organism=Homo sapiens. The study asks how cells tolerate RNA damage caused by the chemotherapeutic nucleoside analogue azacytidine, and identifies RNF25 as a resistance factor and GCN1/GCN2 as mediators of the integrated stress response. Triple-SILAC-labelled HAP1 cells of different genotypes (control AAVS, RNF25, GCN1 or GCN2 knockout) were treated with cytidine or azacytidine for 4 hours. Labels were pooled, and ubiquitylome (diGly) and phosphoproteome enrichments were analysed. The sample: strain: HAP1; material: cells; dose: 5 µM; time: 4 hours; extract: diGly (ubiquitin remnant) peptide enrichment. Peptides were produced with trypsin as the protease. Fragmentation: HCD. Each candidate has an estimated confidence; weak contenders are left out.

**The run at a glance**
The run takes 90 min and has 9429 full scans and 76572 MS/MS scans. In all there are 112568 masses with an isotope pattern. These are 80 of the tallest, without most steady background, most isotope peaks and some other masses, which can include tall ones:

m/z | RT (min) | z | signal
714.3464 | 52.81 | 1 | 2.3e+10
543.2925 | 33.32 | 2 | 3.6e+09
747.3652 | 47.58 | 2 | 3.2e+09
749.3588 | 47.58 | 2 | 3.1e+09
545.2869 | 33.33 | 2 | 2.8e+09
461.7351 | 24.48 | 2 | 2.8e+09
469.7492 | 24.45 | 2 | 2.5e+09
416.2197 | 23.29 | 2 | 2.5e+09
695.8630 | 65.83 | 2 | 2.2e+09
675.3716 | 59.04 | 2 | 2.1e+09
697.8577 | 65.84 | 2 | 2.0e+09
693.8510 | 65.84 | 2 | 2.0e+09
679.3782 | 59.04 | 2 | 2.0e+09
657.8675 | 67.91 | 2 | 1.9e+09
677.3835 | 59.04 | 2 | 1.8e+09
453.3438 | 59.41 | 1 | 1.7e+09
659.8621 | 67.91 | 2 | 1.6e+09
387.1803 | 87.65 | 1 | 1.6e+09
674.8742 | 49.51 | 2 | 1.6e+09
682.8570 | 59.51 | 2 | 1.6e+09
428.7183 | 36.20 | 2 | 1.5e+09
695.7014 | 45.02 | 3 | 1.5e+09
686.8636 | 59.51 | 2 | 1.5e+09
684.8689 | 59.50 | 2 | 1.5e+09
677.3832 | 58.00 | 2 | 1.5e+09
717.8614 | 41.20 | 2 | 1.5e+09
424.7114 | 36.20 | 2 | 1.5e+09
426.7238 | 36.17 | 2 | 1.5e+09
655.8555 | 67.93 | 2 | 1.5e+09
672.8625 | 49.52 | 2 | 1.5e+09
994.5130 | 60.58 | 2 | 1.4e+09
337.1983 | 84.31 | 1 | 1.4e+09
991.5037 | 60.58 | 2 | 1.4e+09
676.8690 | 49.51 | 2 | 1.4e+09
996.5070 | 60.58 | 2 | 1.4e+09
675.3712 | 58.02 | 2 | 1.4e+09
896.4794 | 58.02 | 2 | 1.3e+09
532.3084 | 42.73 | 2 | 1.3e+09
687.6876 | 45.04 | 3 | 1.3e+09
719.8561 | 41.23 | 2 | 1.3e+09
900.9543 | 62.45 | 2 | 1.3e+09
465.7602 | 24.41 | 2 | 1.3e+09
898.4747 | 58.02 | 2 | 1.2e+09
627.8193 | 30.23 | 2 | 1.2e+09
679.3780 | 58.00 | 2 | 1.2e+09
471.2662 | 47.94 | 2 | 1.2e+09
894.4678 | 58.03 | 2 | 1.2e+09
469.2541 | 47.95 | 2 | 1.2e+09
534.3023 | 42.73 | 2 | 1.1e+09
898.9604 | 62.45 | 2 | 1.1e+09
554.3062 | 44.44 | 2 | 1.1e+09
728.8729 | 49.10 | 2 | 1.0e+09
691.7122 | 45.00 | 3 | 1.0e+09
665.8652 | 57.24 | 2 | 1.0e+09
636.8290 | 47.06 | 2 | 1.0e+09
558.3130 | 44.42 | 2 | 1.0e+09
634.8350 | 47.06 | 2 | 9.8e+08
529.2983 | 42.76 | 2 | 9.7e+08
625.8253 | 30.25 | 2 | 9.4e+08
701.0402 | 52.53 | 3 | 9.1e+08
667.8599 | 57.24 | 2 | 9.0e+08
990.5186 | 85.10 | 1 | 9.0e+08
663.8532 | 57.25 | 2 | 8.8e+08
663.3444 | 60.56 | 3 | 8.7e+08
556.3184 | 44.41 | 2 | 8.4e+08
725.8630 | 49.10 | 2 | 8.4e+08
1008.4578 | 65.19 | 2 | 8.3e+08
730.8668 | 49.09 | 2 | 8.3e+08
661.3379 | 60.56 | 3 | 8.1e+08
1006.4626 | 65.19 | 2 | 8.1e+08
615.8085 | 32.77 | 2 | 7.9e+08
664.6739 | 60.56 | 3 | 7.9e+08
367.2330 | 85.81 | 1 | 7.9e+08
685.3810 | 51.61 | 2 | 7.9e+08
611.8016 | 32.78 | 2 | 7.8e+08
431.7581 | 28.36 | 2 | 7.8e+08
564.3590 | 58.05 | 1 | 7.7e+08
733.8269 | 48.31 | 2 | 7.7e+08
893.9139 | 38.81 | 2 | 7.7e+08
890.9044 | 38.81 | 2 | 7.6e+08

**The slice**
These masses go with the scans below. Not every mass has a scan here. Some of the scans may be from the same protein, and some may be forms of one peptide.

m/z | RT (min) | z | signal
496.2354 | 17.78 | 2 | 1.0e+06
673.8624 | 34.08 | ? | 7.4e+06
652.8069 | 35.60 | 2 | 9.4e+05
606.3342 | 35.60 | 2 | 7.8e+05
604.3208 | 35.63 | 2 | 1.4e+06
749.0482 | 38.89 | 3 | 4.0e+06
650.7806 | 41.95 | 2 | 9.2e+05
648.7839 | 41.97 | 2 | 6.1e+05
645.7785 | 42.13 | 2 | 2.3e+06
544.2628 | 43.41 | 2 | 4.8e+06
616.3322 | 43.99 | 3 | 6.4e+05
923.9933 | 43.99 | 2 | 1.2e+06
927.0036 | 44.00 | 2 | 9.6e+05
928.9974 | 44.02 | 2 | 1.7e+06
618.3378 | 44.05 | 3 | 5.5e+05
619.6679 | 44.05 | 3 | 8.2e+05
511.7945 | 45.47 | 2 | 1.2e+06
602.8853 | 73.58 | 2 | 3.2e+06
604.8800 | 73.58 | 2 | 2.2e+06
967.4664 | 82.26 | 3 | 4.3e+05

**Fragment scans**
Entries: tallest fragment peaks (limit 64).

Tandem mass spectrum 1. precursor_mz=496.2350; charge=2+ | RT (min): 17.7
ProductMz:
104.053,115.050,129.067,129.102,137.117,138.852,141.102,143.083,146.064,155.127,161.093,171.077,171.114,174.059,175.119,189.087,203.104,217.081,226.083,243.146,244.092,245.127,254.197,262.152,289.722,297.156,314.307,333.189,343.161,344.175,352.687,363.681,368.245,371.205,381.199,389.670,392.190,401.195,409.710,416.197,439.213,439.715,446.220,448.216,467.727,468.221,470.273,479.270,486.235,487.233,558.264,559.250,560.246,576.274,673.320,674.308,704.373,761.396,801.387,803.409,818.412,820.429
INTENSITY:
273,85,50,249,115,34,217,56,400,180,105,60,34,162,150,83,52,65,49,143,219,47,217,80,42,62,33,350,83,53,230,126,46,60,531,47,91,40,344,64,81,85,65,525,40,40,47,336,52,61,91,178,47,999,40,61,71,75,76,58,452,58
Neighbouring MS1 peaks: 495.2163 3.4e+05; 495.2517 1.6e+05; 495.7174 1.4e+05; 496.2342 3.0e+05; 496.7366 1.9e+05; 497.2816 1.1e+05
Likeliest peptide: [Acetyl]-MK[GG]QDASR [99%]
Source protein: Nucleoporin Nup37 (NUP37, Q8NFH4)
Explained peaks: y1 +R (175.119), y2 +S (262.152), y3 +A (333.189), y4 +D (448.216), y5 +Q (576.274), y6 +K[GG] (818.412), y6 2+ (409.710), b1 +[Acetyl]-M (174.059), b2 +K[GG] (416.197), y2-NH3 (245.127), y5-H2O (558.264), y5-NH3 (559.250), y6-NH3 (801.387), y6-NH3 2+ (401.195), a1 (146.064), precursor-H2O 2+ (487.233), QD internal (244.092), K[GG]Q internal (371.205), K[GG]QD internal (486.235), imm(M) (104.053)

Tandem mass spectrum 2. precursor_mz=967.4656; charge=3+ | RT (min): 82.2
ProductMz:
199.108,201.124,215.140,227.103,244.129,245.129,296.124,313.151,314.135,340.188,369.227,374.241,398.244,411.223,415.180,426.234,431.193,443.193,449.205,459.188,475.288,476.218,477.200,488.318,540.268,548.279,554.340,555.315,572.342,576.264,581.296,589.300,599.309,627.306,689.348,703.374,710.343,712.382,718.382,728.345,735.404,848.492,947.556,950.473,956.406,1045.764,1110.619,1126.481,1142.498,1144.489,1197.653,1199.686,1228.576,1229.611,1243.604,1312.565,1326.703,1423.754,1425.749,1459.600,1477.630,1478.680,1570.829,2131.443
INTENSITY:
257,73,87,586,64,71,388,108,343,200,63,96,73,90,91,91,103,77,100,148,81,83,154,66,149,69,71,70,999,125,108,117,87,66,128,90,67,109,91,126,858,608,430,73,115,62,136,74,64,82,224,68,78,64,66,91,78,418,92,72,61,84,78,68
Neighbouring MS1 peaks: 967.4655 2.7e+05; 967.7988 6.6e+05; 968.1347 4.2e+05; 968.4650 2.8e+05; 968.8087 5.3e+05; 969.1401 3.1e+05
Likeliest peptide: TSPELAESC[+125.0477]TWFPESYVIYPTNLK [90%]
Source protein: Tubulin--tyrosine ligase (TTL, Q8NG68)
Explained peaks: y3 +NLK (374.241), y4 +T (475.288), y5 +P (572.342), y6 +Y (735.404), y7 +I (848.492), y8 +V (947.556), y9 +Y (1110.619), y10 +S (1197.653), y11 +E (1326.703), y12 +P (1423.754), y12 2+ (712.382), y13 +F (1570.829), y20 2+ (1243.604), b4 (415.180), b6 +LA (599.309), b7 +E (728.345), b10 +SC[+125.0477]T (1144.489), b12 +WF (1477.630), y5-H2O (554.340), y5-NH3 (555.315), y6-NH3 (718.382), y12-H2O 2+ (703.374), b6-H2O (581.296), b7-H2O (710.343), b10-H2O (1126.481), b11-H2O (1312.565), b12-H2O (1459.600), PT internal (199.108), PE internal (227.103), FP internal (245.129), SPE-H2O internal (296.124), PTN internal (313.151), SPE internal (314.135), PEL internal (340.188), PELA internal (411.223), PTNL internal (426.234), YPTN internal (476.218), PESY internal (477.200), PELAE internal (540.268), PESYV internal (576.264), PESYVI internal (689.348)

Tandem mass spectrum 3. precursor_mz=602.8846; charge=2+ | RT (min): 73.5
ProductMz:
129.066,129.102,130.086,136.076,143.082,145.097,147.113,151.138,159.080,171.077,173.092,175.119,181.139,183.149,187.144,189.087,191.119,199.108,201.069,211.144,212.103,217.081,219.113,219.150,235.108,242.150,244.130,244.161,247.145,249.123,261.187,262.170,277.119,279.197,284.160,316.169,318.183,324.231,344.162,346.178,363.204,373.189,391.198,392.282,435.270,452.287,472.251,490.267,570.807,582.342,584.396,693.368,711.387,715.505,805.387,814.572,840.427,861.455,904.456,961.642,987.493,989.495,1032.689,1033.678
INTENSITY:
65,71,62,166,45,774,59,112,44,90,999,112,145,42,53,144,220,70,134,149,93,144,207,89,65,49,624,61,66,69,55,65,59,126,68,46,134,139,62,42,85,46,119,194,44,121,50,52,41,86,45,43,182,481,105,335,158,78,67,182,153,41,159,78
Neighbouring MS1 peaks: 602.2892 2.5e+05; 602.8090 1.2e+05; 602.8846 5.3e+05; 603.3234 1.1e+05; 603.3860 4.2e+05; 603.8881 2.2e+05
Likeliest peptide: TAAFVLPILQK[Label:2H(4)] [99%]
Source protein: Probable ATP-dependent RNA helicase DDX49 (DDX49, Q9Y6V7)
Explained peaks: y1 +K[Label:2H(4)] (151.138), y2 +Q (279.197), y3 +L (392.282), y6 +LPI (715.505), y7 +V (814.572), y8 +F (961.642), y9 +A (1032.689), b2 +TA (173.092), b3 +A (244.130), b4 +F (391.198), b5 +V (490.267), y2-H2O (261.187), y2-NH3 (262.170), b4-H2O (373.189), b5-H2O (472.251), a2 (145.097), a4 (363.204), AA internal (143.082), LP-CO internal (183.149), AF-CO internal (191.119), LP internal (211.144), AF internal (219.113), FV-CO internal (219.150), LQ internal (242.150), FV internal (247.145), AFV internal (318.183), LPI internal (324.231), PILQ internal (452.287)

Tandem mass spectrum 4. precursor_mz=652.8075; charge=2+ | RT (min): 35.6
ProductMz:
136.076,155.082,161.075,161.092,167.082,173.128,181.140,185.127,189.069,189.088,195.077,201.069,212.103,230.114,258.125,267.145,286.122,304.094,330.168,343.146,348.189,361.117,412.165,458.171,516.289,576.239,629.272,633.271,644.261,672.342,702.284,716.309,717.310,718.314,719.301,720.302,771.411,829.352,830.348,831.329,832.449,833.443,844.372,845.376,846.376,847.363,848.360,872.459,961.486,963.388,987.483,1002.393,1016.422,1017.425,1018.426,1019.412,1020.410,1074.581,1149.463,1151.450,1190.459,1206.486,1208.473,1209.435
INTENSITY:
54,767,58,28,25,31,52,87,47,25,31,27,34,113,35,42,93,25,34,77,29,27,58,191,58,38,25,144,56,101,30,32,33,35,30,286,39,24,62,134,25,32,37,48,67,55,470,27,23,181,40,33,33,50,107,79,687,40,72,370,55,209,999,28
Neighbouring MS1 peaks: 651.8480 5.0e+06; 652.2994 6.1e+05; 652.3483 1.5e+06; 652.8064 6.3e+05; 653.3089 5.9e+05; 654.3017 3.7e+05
Likeliest peptide: TSEDTVGTFADR[Label:13C(6)] [60%]
Source protein: Protein Shroom2 (SHROOM2, Q13796), if the peptide is right
Explained peaks: y1 +R[Label:13C(6)] (181.140), y6 (672.342), y7 +V (771.411), y8 +T (872.459), y9 +D (987.483), b2 +TS (189.088), b6 (633.271), a2 (161.092)

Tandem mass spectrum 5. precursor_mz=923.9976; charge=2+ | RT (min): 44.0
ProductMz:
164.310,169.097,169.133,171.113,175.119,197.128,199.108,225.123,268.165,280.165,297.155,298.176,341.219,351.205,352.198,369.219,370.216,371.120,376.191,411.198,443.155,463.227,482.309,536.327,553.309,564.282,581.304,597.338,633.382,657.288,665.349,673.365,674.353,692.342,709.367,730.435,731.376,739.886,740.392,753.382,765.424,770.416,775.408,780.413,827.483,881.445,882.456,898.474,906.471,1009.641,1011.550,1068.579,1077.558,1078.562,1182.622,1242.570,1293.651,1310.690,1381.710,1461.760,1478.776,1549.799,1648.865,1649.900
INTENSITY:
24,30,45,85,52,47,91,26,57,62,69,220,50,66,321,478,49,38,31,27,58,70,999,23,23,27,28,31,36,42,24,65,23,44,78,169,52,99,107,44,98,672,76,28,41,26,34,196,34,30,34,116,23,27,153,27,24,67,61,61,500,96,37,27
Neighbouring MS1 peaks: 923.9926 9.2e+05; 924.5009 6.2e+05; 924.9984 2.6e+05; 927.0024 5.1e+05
Likeliest peptide: TPVAPAQNGIQPPISNSR [99%]
Source protein: Tubulin--tyrosine ligase (TTL, Q8NG68)
Explained peaks: y1 +R (175.119), y3 +NS (376.191), y4 +S (463.227), y6 +PI (673.365), y7 +P (770.416), y8 +Q (898.474), y9 +I (1011.550), y10 +G (1068.579), y11 +N (1182.622), y12 +Q (1310.690), y13 +A (1381.710), y14 +P (1478.776), y14 2+ (739.886), y15 +A (1549.799), y15 2+ (775.408), y16 +V (1648.865), b2 +TP (199.108), b3 +V (298.176), b4 +A (369.219), b7 +PAQ (665.349), b11 (1077.558), y7-NH3 (753.382), y8-NH3 (881.445), y12-NH3 (1293.651), y14-NH3 (1461.760), y14-NH3 2+ (731.376), b3-H2O (280.165), b4-H2O (351.205), a2 (171.113), a4 (341.219), AP internal (169.097), PV-CO internal (169.133), PV internal (197.128), PVA internal (268.165), PAQ internal (297.155), PAQN internal (411.198), PAQNGI internal (581.304), y14 2+ isotope (740.392), b11 isotope (1078.562)

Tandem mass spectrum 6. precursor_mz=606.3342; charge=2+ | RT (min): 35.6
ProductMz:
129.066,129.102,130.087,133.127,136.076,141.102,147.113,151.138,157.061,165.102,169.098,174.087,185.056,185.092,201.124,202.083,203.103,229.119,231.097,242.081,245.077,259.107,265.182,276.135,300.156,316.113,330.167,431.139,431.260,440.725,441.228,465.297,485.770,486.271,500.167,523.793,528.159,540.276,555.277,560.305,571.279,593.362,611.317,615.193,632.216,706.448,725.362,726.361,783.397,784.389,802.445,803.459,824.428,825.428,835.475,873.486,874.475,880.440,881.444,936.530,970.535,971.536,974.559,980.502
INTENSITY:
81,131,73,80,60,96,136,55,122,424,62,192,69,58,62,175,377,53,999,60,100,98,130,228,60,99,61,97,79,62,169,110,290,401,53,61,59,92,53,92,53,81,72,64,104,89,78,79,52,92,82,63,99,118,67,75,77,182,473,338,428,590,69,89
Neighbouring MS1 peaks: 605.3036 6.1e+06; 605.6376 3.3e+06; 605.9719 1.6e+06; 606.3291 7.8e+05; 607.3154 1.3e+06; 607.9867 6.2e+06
Likeliest peptide: FQTEIQTVNK[Label:2H(4)] [90%]
Source protein: Aspartate--tRNA ligase, cytoplasmic (DARS1, P14868)
Explained peaks: y1 +K[Label:2H(4)] (151.138), y2 +N (265.182), y4 +TV (465.297), y5 +Q (593.362), y6 +I (706.448), y7 +E (835.475), y8 +T (936.530), b2 +FQ (276.135), y1-H2O (133.127), y9-H2O 2+ (523.793), b2-NH3 (259.107)

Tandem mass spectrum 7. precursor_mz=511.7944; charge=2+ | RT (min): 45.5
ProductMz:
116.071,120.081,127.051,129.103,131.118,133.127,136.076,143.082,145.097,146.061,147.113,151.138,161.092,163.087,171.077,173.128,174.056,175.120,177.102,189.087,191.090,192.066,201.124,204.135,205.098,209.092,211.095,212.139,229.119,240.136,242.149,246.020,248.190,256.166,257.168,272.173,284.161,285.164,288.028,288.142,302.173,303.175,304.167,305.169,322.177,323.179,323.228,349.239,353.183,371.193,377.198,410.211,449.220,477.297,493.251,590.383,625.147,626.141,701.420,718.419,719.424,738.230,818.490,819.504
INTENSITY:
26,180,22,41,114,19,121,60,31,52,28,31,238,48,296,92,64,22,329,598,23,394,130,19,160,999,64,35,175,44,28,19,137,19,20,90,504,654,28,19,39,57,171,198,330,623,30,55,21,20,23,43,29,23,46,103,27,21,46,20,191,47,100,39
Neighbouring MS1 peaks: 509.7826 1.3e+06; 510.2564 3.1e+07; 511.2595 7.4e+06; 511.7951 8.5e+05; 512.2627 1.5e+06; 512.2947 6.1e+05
Likeliest peptide: GFVEIQTPK[Label:2H(4)] [99%]
Source protein: Aspartate--tRNA ligase, cytoplasmic (DARS1, P14868)
Explained peaks: y1 +K[Label:2H(4)] (151.138), y2 +P (248.190), y3 +T (349.239), y4 +Q (477.297), y5 +I (590.383), y6 +E (719.424), y7 +V (818.490), b2 +GF (205.098), b3 +V (304.167), y1-H2O (133.127), y6-H2O (701.420), a2 (177.102), imm(F) (120.081)

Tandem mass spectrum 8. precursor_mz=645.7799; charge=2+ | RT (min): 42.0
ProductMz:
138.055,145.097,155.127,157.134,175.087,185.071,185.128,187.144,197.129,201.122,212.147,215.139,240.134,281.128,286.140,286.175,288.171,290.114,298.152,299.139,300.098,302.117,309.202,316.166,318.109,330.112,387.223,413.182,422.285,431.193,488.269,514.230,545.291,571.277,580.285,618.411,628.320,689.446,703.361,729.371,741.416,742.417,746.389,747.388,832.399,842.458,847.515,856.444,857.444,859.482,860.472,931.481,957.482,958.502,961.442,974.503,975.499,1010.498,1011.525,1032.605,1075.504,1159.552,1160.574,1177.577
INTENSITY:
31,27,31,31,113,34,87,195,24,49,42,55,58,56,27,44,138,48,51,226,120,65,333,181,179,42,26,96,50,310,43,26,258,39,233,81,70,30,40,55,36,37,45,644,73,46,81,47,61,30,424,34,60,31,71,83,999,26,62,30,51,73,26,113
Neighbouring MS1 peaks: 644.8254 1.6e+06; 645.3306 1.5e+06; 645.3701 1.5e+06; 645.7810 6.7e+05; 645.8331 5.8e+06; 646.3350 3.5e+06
Likeliest peptide: TC[+125.0477]EGTEPWSR [90%]
Source protein: Protein Shroom2 (SHROOM2, Q13796)
Explained peaks: y4 (545.291), y7 +GTE (832.399), y8 +E (961.442), b2 +TC[+125.0477] (330.112), a2 (302.117)

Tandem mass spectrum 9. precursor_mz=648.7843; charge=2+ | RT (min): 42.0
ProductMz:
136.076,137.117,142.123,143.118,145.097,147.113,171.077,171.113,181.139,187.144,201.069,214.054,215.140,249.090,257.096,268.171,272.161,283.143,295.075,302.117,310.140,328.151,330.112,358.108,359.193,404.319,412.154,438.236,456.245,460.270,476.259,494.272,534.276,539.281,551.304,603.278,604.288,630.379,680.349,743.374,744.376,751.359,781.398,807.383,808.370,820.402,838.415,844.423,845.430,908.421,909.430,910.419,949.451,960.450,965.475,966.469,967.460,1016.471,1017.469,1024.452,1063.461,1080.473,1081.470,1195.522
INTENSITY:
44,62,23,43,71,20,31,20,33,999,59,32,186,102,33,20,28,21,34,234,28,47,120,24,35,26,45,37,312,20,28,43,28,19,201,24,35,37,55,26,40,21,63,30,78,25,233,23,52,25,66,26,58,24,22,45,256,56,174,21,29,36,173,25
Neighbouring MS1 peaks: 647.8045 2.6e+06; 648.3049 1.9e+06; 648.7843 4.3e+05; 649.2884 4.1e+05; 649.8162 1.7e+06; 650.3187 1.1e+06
Compared with scan 8, this peptide measures about 6.01 Da heavier. Recurring here: that scan's b2. Moved by the same mass: that scan's y4 to 551.304, y7 to 838.415, y8 to 967.460.
Likeliest peptide: TC[+125.0477]EGTEPWSR[+6.0201] [90%]
Source protein: Protein Shroom2 (SHROOM2, Q13796)
Explained peaks: y1 +R[+6.0201] (181.139), y2 +S (268.171), y4 +PW (551.304), y5 +E (680.349), y6 +T (781.398), y7 +G (838.415), y8 +E (967.460), y9 +C[+125.0477] (1195.522), b2 +TC[+125.0477] (330.112), y4-NH3 (534.276), y7-H2O (820.402), y8-H2O (949.451), a2 (302.117), TEP-H2O internal (310.140), TEP internal (328.151)

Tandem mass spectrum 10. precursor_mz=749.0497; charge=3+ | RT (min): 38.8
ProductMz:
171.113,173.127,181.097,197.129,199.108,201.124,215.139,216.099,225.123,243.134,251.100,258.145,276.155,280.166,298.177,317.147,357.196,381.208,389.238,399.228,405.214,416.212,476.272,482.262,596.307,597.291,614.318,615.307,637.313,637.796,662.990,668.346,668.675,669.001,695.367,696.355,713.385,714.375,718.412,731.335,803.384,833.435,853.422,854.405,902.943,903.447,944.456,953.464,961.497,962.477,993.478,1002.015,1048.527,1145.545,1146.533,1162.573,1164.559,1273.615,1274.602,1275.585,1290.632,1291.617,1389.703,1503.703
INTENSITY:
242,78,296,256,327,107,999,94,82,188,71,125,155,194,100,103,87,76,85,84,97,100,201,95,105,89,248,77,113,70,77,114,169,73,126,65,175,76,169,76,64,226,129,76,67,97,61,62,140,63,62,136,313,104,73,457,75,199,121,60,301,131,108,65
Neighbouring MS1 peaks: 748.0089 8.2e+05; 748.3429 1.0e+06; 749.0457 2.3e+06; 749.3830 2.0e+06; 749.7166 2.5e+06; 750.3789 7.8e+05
Likeliest peptide: ELPTVTTNVQNSQDK[GG]SIEK [99%]
Source protein: RAD51-associated protein 1 (RAD51AP1, Q96B01)
Explained peaks: y2 +EK (276.155), y3 +I (389.238), y4 +S (476.272), y5 +K[GG] (718.412), y6 +D (833.435), y7 +Q (961.497), y8 +S (1048.527), y9 +N (1162.573), y10 +Q (1290.632), y11 +V (1389.703), y14 2+ +TTN (853.422), y17 2+ +PTV (1002.015), b2 +EL (243.134), y2-H2O (258.145), y9-NH3 (1145.545), y10-NH3 (1273.615), b2-H2O (225.123), a2 (215.139), PT-CO internal (171.113), TV-CO internal (173.127), PT-H2O internal (181.097), PT internal (199.108), TV internal (201.124), TN internal (216.099), PTV-H2O internal (280.166), PTV internal (298.177), TTN internal (317.147), VTTN internal (416.212), PTVTTN internal (614.318)

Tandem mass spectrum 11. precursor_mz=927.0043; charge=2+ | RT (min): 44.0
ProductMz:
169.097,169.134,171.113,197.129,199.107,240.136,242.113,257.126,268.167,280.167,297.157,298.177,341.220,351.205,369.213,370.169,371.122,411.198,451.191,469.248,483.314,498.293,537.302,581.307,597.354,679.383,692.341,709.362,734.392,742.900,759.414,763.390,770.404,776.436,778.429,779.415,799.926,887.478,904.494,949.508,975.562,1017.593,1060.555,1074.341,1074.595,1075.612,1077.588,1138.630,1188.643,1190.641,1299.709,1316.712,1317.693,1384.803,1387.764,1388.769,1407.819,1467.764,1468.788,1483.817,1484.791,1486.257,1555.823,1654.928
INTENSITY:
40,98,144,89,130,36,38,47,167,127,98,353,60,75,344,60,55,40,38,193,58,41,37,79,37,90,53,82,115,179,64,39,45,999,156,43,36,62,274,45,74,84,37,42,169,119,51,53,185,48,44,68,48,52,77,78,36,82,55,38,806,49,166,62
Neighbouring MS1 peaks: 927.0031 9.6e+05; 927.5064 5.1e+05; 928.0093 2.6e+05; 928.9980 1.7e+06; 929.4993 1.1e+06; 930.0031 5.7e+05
Against scan 5, the neutral mass is about 6.01 Da heavier. Recurring here: that scan's b2, b3 and b4. Moved by the same mass: scan 5's y4 to 469.248, y6 to 679.383, y7 to 776.436, y8 to 904.494, y10 to 1074.595.
Likeliest peptide: TPVAPAQNGIQPPISNSR[Label:13C(6)] [99%]
Source protein: Tubulin--tyrosine ligase (TTL, Q8NG68)
Explained peaks: y2 +SR[Label:13C(6)] (268.167), y4 +SN (469.248), y6 +PI (679.383), y7 +P (776.436), y8 +Q (904.494), y9 +I (1017.593), y10 +G (1074.595), y11 +N (1188.643), y12 +Q (1316.712), y14 +PA (1484.791), y14 2+ (742.900), y15 +A (1555.823), y15 2+ (778.429), b2 +TP (199.107), b3 +V (298.177), b4 +A (369.213), b6 +PA (537.302), b8 +QN (779.415), b10 +GI (949.508), b11 +Q (1077.588), y7-NH3 (759.414), y8-NH3 (887.478), y14-NH3 (1467.764), y14-NH3 2+ (734.392), b3-H2O (280.167), b4-H2O (351.205), b11-NH3 (1060.555), a2 (171.113), a4 (341.220), AP internal (169.097), PV-CO internal (169.134), PV internal (197.129), APA internal (240.136), PAQ internal (297.157), PAQN internal (411.198), PAQNGI internal (581.307)

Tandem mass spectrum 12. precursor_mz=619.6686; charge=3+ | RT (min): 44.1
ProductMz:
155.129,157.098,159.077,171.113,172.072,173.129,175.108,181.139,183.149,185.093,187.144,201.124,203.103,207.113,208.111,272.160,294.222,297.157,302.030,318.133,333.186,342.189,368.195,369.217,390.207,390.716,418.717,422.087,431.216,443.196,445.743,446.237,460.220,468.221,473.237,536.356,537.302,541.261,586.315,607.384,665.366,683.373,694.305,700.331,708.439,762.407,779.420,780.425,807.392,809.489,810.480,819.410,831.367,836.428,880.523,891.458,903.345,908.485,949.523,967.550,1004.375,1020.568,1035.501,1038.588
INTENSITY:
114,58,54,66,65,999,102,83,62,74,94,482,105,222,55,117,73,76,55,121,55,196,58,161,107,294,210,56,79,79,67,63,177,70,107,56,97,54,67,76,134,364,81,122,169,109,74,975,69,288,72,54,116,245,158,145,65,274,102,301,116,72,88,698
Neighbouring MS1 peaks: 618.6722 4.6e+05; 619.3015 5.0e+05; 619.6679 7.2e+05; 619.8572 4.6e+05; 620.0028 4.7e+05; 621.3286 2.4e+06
Against scan 5, this peptide measures about 10.00 Da heavier. Shared peaks include that scan's b4. Moved by the same mass: scan 5's y4 to 473.237, y6 to 683.373, y7 to 780.425, y8 to 908.485.
Likeliest peptide: TPVAPAQNGIQPPISNSR[Label:13C(6)15N(4)] [98%]
Source protein: Tubulin--tyrosine ligase (TTL, Q8NG68)
Explained peaks: y2 +SR[Label:13C(6)15N(4)] (272.160), y4 +SN (473.237), y5 +I (586.315), y6 +P (683.373), y6 2+ (342.189), y7 +P (780.425), y7 2+ (390.716), y8 +Q (908.485), b4 (369.217), b6 +PA (537.302), b7 +Q (665.366), b8 +N (779.420), b9 +G (836.428), b10 +I (949.523), y3-H2O (368.195), y3-NH3 2+ (185.093), y6-H2O 2+ (333.186), y7-H2O (762.407), y8-NH3 (891.458), y8-H2O 2+ (445.743), y8-NH3 2+ (446.237), b9-NH3 (819.410), a2 (171.113), PAQ internal (297.157), PAQNG internal (468.221)

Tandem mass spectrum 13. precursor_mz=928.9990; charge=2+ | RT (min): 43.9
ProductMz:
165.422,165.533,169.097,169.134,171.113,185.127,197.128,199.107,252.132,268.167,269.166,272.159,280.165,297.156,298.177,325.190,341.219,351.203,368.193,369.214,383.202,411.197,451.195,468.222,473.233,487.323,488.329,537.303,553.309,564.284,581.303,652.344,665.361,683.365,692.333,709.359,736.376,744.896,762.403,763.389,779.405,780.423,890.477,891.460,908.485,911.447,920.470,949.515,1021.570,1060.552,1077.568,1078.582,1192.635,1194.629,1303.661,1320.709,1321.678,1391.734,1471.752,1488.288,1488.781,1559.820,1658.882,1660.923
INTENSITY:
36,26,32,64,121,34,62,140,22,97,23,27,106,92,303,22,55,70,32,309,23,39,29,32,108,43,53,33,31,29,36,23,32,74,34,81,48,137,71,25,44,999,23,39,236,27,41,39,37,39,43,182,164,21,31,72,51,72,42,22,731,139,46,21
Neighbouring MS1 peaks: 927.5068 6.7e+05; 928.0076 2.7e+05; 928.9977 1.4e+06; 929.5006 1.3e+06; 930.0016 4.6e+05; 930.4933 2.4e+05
The same neutral mass as scan 12, in a different charge state and at about the same time. Shared peaks include scan 12's b7, b8, b10, y2, y4, y6, y7 and y8.
Likeliest peptide: TPVAPAQNGIQPPISNSR[Label:13C(6)15N(4)] [99%]
Source protein: Tubulin--tyrosine ligase (TTL, Q8NG68)
Explained peaks: y1 +R[Label:13C(6)15N(4)] (185.127), y2 +S (272.159), y4 +SN (473.233), y6 +PI (683.365), y7 +P (780.423), y8 +Q (908.485), y9 +I (1021.570), y10 +G (1078.582), y11 +N (1192.635), y12 +Q (1320.709), y13 +A (1391.734), y14 +P (1488.781), y14 2+ (744.896), y15 +A (1559.820), y16 +V (1658.882), b2 +TP (199.107), b3 +V (298.177), b4 +A (369.214), b6 +PA (537.303), b7 +Q (665.361), b8 +N (779.405), b10 +GI (949.515), b11 +Q (1077.568), y3-H2O (368.193), y7-H2O (762.403), y7-NH3 (763.389), y8-H2O (890.477), y8-NH3 (891.460), y12-NH3 (1303.661), y12-NH3 2+ (652.344), y14-NH3 (1471.752), y14-NH3 2+ (736.376), b3-H2O (280.165), b4-H2O (351.203), b11-NH3 (1060.552), a2 (171.113), a4 (341.219), precursor-NH3 2+ (920.470), AP internal (169.097), PV-CO internal (169.134), PV internal (197.128), PVA internal (268.167), PAQ internal (297.156), PAQN internal (411.197), PAQNG internal (468.222), PAQNGI internal (581.303)

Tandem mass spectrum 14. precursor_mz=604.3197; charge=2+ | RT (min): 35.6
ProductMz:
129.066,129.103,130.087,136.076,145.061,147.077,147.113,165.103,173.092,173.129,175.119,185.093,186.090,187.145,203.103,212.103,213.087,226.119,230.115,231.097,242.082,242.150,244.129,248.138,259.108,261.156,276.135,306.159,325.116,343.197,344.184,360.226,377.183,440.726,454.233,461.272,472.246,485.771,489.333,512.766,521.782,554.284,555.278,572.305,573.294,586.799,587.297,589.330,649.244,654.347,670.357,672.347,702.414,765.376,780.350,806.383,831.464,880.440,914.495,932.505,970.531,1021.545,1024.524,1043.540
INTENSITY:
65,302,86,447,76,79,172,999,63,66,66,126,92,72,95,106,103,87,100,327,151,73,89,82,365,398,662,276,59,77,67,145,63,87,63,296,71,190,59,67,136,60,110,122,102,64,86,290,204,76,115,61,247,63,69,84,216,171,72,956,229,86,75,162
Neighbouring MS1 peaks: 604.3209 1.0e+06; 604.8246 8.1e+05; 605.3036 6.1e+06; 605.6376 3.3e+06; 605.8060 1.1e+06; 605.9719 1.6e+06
Against scan 6, this peptide measures about 4.03 Da lighter. Shared peaks include scan 6's b2. Shifted by that mass: scan 6's y1 to 147.113, y2 to 261.156, y4 to 461.272, y5 to 589.330, y6 to 702.414.
Likeliest peptide: FQTEIQTVNK [99%]
Source protein: Aspartate--tRNA ligase, cytoplasmic (DARS1, P14868)
Explained peaks: y1 +K (147.113), y2 +N (261.156), y3 +V (360.226), y4 +T (461.272), y5 +Q (589.330), y6 +I (702.414), y7 +E (831.464), y8 +T (932.505), b2 +FQ (276.135), b3 +T (377.183), y1-H2O (129.103), y1-NH3 (130.087), y2-NH3 (244.129), y3-NH3 (343.197), y5-NH3 (572.305), y8-H2O (914.495), y9-NH3 (1043.540), y9-H2O 2+ (521.782), b2-NH3 (259.108), a2 (248.138), TE-CO internal (203.103), QT-H2O internal (212.103), TE-H2O internal (213.087), QT internal (230.115), TE internal (231.097), IQ internal (242.150), TEI internal (344.184)

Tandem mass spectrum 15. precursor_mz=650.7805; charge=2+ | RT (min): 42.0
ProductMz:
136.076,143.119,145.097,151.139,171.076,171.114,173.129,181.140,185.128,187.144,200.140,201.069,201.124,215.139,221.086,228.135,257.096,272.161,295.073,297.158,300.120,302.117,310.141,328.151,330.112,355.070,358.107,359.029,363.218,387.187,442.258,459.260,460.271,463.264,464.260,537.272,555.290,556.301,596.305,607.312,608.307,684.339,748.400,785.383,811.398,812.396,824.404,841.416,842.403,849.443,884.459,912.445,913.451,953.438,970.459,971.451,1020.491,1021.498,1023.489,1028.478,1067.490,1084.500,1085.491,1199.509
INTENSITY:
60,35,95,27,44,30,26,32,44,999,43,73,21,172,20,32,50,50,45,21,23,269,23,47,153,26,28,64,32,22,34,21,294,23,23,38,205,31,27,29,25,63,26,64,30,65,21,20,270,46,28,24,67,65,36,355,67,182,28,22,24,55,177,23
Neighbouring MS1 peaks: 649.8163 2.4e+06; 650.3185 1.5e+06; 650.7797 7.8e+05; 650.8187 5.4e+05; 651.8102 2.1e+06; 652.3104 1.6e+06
Against scan 8, this peptide measures about 10.00 Da heavier. Shared peaks include that scan's b2. Moved by the same mass: scan 8's y4 to 555.290, y7 to 842.403, y8 to 971.451.
Likeliest peptide: TC[+125.0477]EGTEPWSR[+10.0083] [90%]
Source protein: Protein Shroom2 (SHROOM2, Q13796)
Explained peaks: y1 +R[+10.0083] (185.128), y2 +S (272.161), y4 +PW (555.290), y5 +E (684.339), y6 +T (785.383), y7 +G (842.403), y8 +E (971.451), y9 +C[+125.0477] (1199.509), b2 +TC[+125.0477] (330.112), y7-H2O (824.404), y8-H2O (953.438), a2 (302.117), TEP-H2O internal (310.141), TEP internal (328.151)

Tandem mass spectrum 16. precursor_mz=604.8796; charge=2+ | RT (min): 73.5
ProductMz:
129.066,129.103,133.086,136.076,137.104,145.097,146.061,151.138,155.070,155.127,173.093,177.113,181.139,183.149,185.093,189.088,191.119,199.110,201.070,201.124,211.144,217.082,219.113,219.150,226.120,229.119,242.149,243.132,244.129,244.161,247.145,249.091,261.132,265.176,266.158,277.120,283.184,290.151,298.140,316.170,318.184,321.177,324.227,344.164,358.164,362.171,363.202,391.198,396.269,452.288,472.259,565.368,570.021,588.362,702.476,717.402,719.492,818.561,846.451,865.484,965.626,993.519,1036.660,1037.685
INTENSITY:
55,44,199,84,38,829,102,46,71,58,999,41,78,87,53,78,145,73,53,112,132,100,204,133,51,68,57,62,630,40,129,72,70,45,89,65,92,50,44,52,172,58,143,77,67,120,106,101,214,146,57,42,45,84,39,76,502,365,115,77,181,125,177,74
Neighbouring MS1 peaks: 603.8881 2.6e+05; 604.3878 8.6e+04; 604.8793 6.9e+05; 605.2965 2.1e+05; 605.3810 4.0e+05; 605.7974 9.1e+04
Relative to scan 3, the neutral mass is about 3.99 Da heavier. The peaks in common include scan 3's b2, b3 and b4. Shifted by that mass: scan 3's y1 to 155.127, y2 to 283.184, y3 to 396.269, y6 to 719.492, y7 to 818.561.
Likeliest peptide: TAAFVLPILQK[Label:13C(6)15N(2)] [99%]
Source protein: Probable ATP-dependent RNA helicase DDX49 (DDX49, Q9Y6V7)
Explained peaks: y1 +K[Label:13C(6)15N(2)] (155.127), y2 +Q (283.184), y3 +L (396.269), y6 +LPI (719.492), y7 +V (818.561), y8 +F (965.626), y9 +A (1036.660), b2 +TA (173.093), b3 +A (244.129), b4 +F (391.198), y2-H2O (265.176), y2-NH3 (266.158), b3-H2O (226.120), b5-H2O (472.259), a2 (145.097), a4 (363.202), LP-CO internal (183.149), AF-CO internal (191.119), LP internal (211.144), AF internal (219.113), FV-CO internal (219.150), LQ internal (242.149), FV internal (247.145), AAF internal (290.151), AFV internal (318.184), LPI internal (324.227), PILQ internal (452.288)

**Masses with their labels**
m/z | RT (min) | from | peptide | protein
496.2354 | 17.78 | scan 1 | [Acetyl]-MK[GG]QDASR | NUP37
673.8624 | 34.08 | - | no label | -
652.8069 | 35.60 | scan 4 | TSEDTVGTFADR[Label:13C(6)] (uncertain) | SHROOM2, if the peptide is right
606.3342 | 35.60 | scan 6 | FQTEIQTVNK[Label:2H(4)] | DARS1
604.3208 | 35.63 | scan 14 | FQTEIQTVNK | DARS1
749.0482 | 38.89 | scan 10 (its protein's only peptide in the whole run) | ELPTVTTNVQNSQDK[GG]SIEK | RAD51AP1 (rests on one peptide)
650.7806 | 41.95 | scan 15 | TC[+125.0477]EGTEPWSR[+10.0083] | SHROOM2
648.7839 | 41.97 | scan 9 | TC[+125.0477]EGTEPWSR[+6.0201] | SHROOM2
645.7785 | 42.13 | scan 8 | TC[+125.0477]EGTEPWSR | SHROOM2
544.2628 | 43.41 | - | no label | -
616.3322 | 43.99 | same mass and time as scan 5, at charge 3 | TPVAPAQNGIQPPISNSR | TTL
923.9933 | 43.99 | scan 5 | TPVAPAQNGIQPPISNSR | TTL
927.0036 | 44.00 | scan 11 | TPVAPAQNGIQPPISNSR[Label:13C(6)] | TTL
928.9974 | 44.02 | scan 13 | TPVAPAQNGIQPPISNSR[Label:13C(6)15N(4)] | TTL
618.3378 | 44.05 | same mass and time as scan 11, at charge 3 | TPVAPAQNGIQPPISNSR[Label:13C(6)] | TTL
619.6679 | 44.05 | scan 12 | TPVAPAQNGIQPPISNSR[Label:13C(6)15N(4)] | TTL
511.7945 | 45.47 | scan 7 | GFVEIQTPK[Label:2H(4)] | DARS1
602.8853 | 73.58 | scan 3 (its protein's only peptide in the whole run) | TAAFVLPILQK[Label:2H(4)] | DDX49 (rests on one peptide)
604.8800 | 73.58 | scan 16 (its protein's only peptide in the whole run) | TAAFVLPILQK[Label:13C(6)15N(2)] | DDX49 (rests on one peptide)
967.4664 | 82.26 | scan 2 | TSPELAESC[+125.0477]TWFPESYVIYPTNLK | TTL

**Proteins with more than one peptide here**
- Scans 2, 5, 11, 12 and 13: 2 peptides of Tubulin--tyrosine ligase (TTL, Q8NG68). These scans cover residues 83-124 of its 377 residues.
- Scans 6, 7 and 14: 2 peptides of Aspartate--tRNA ligase, cytoplasmic (DARS1, P14868). These scans cover residues 214-222 and 321-330 of its 501 residues.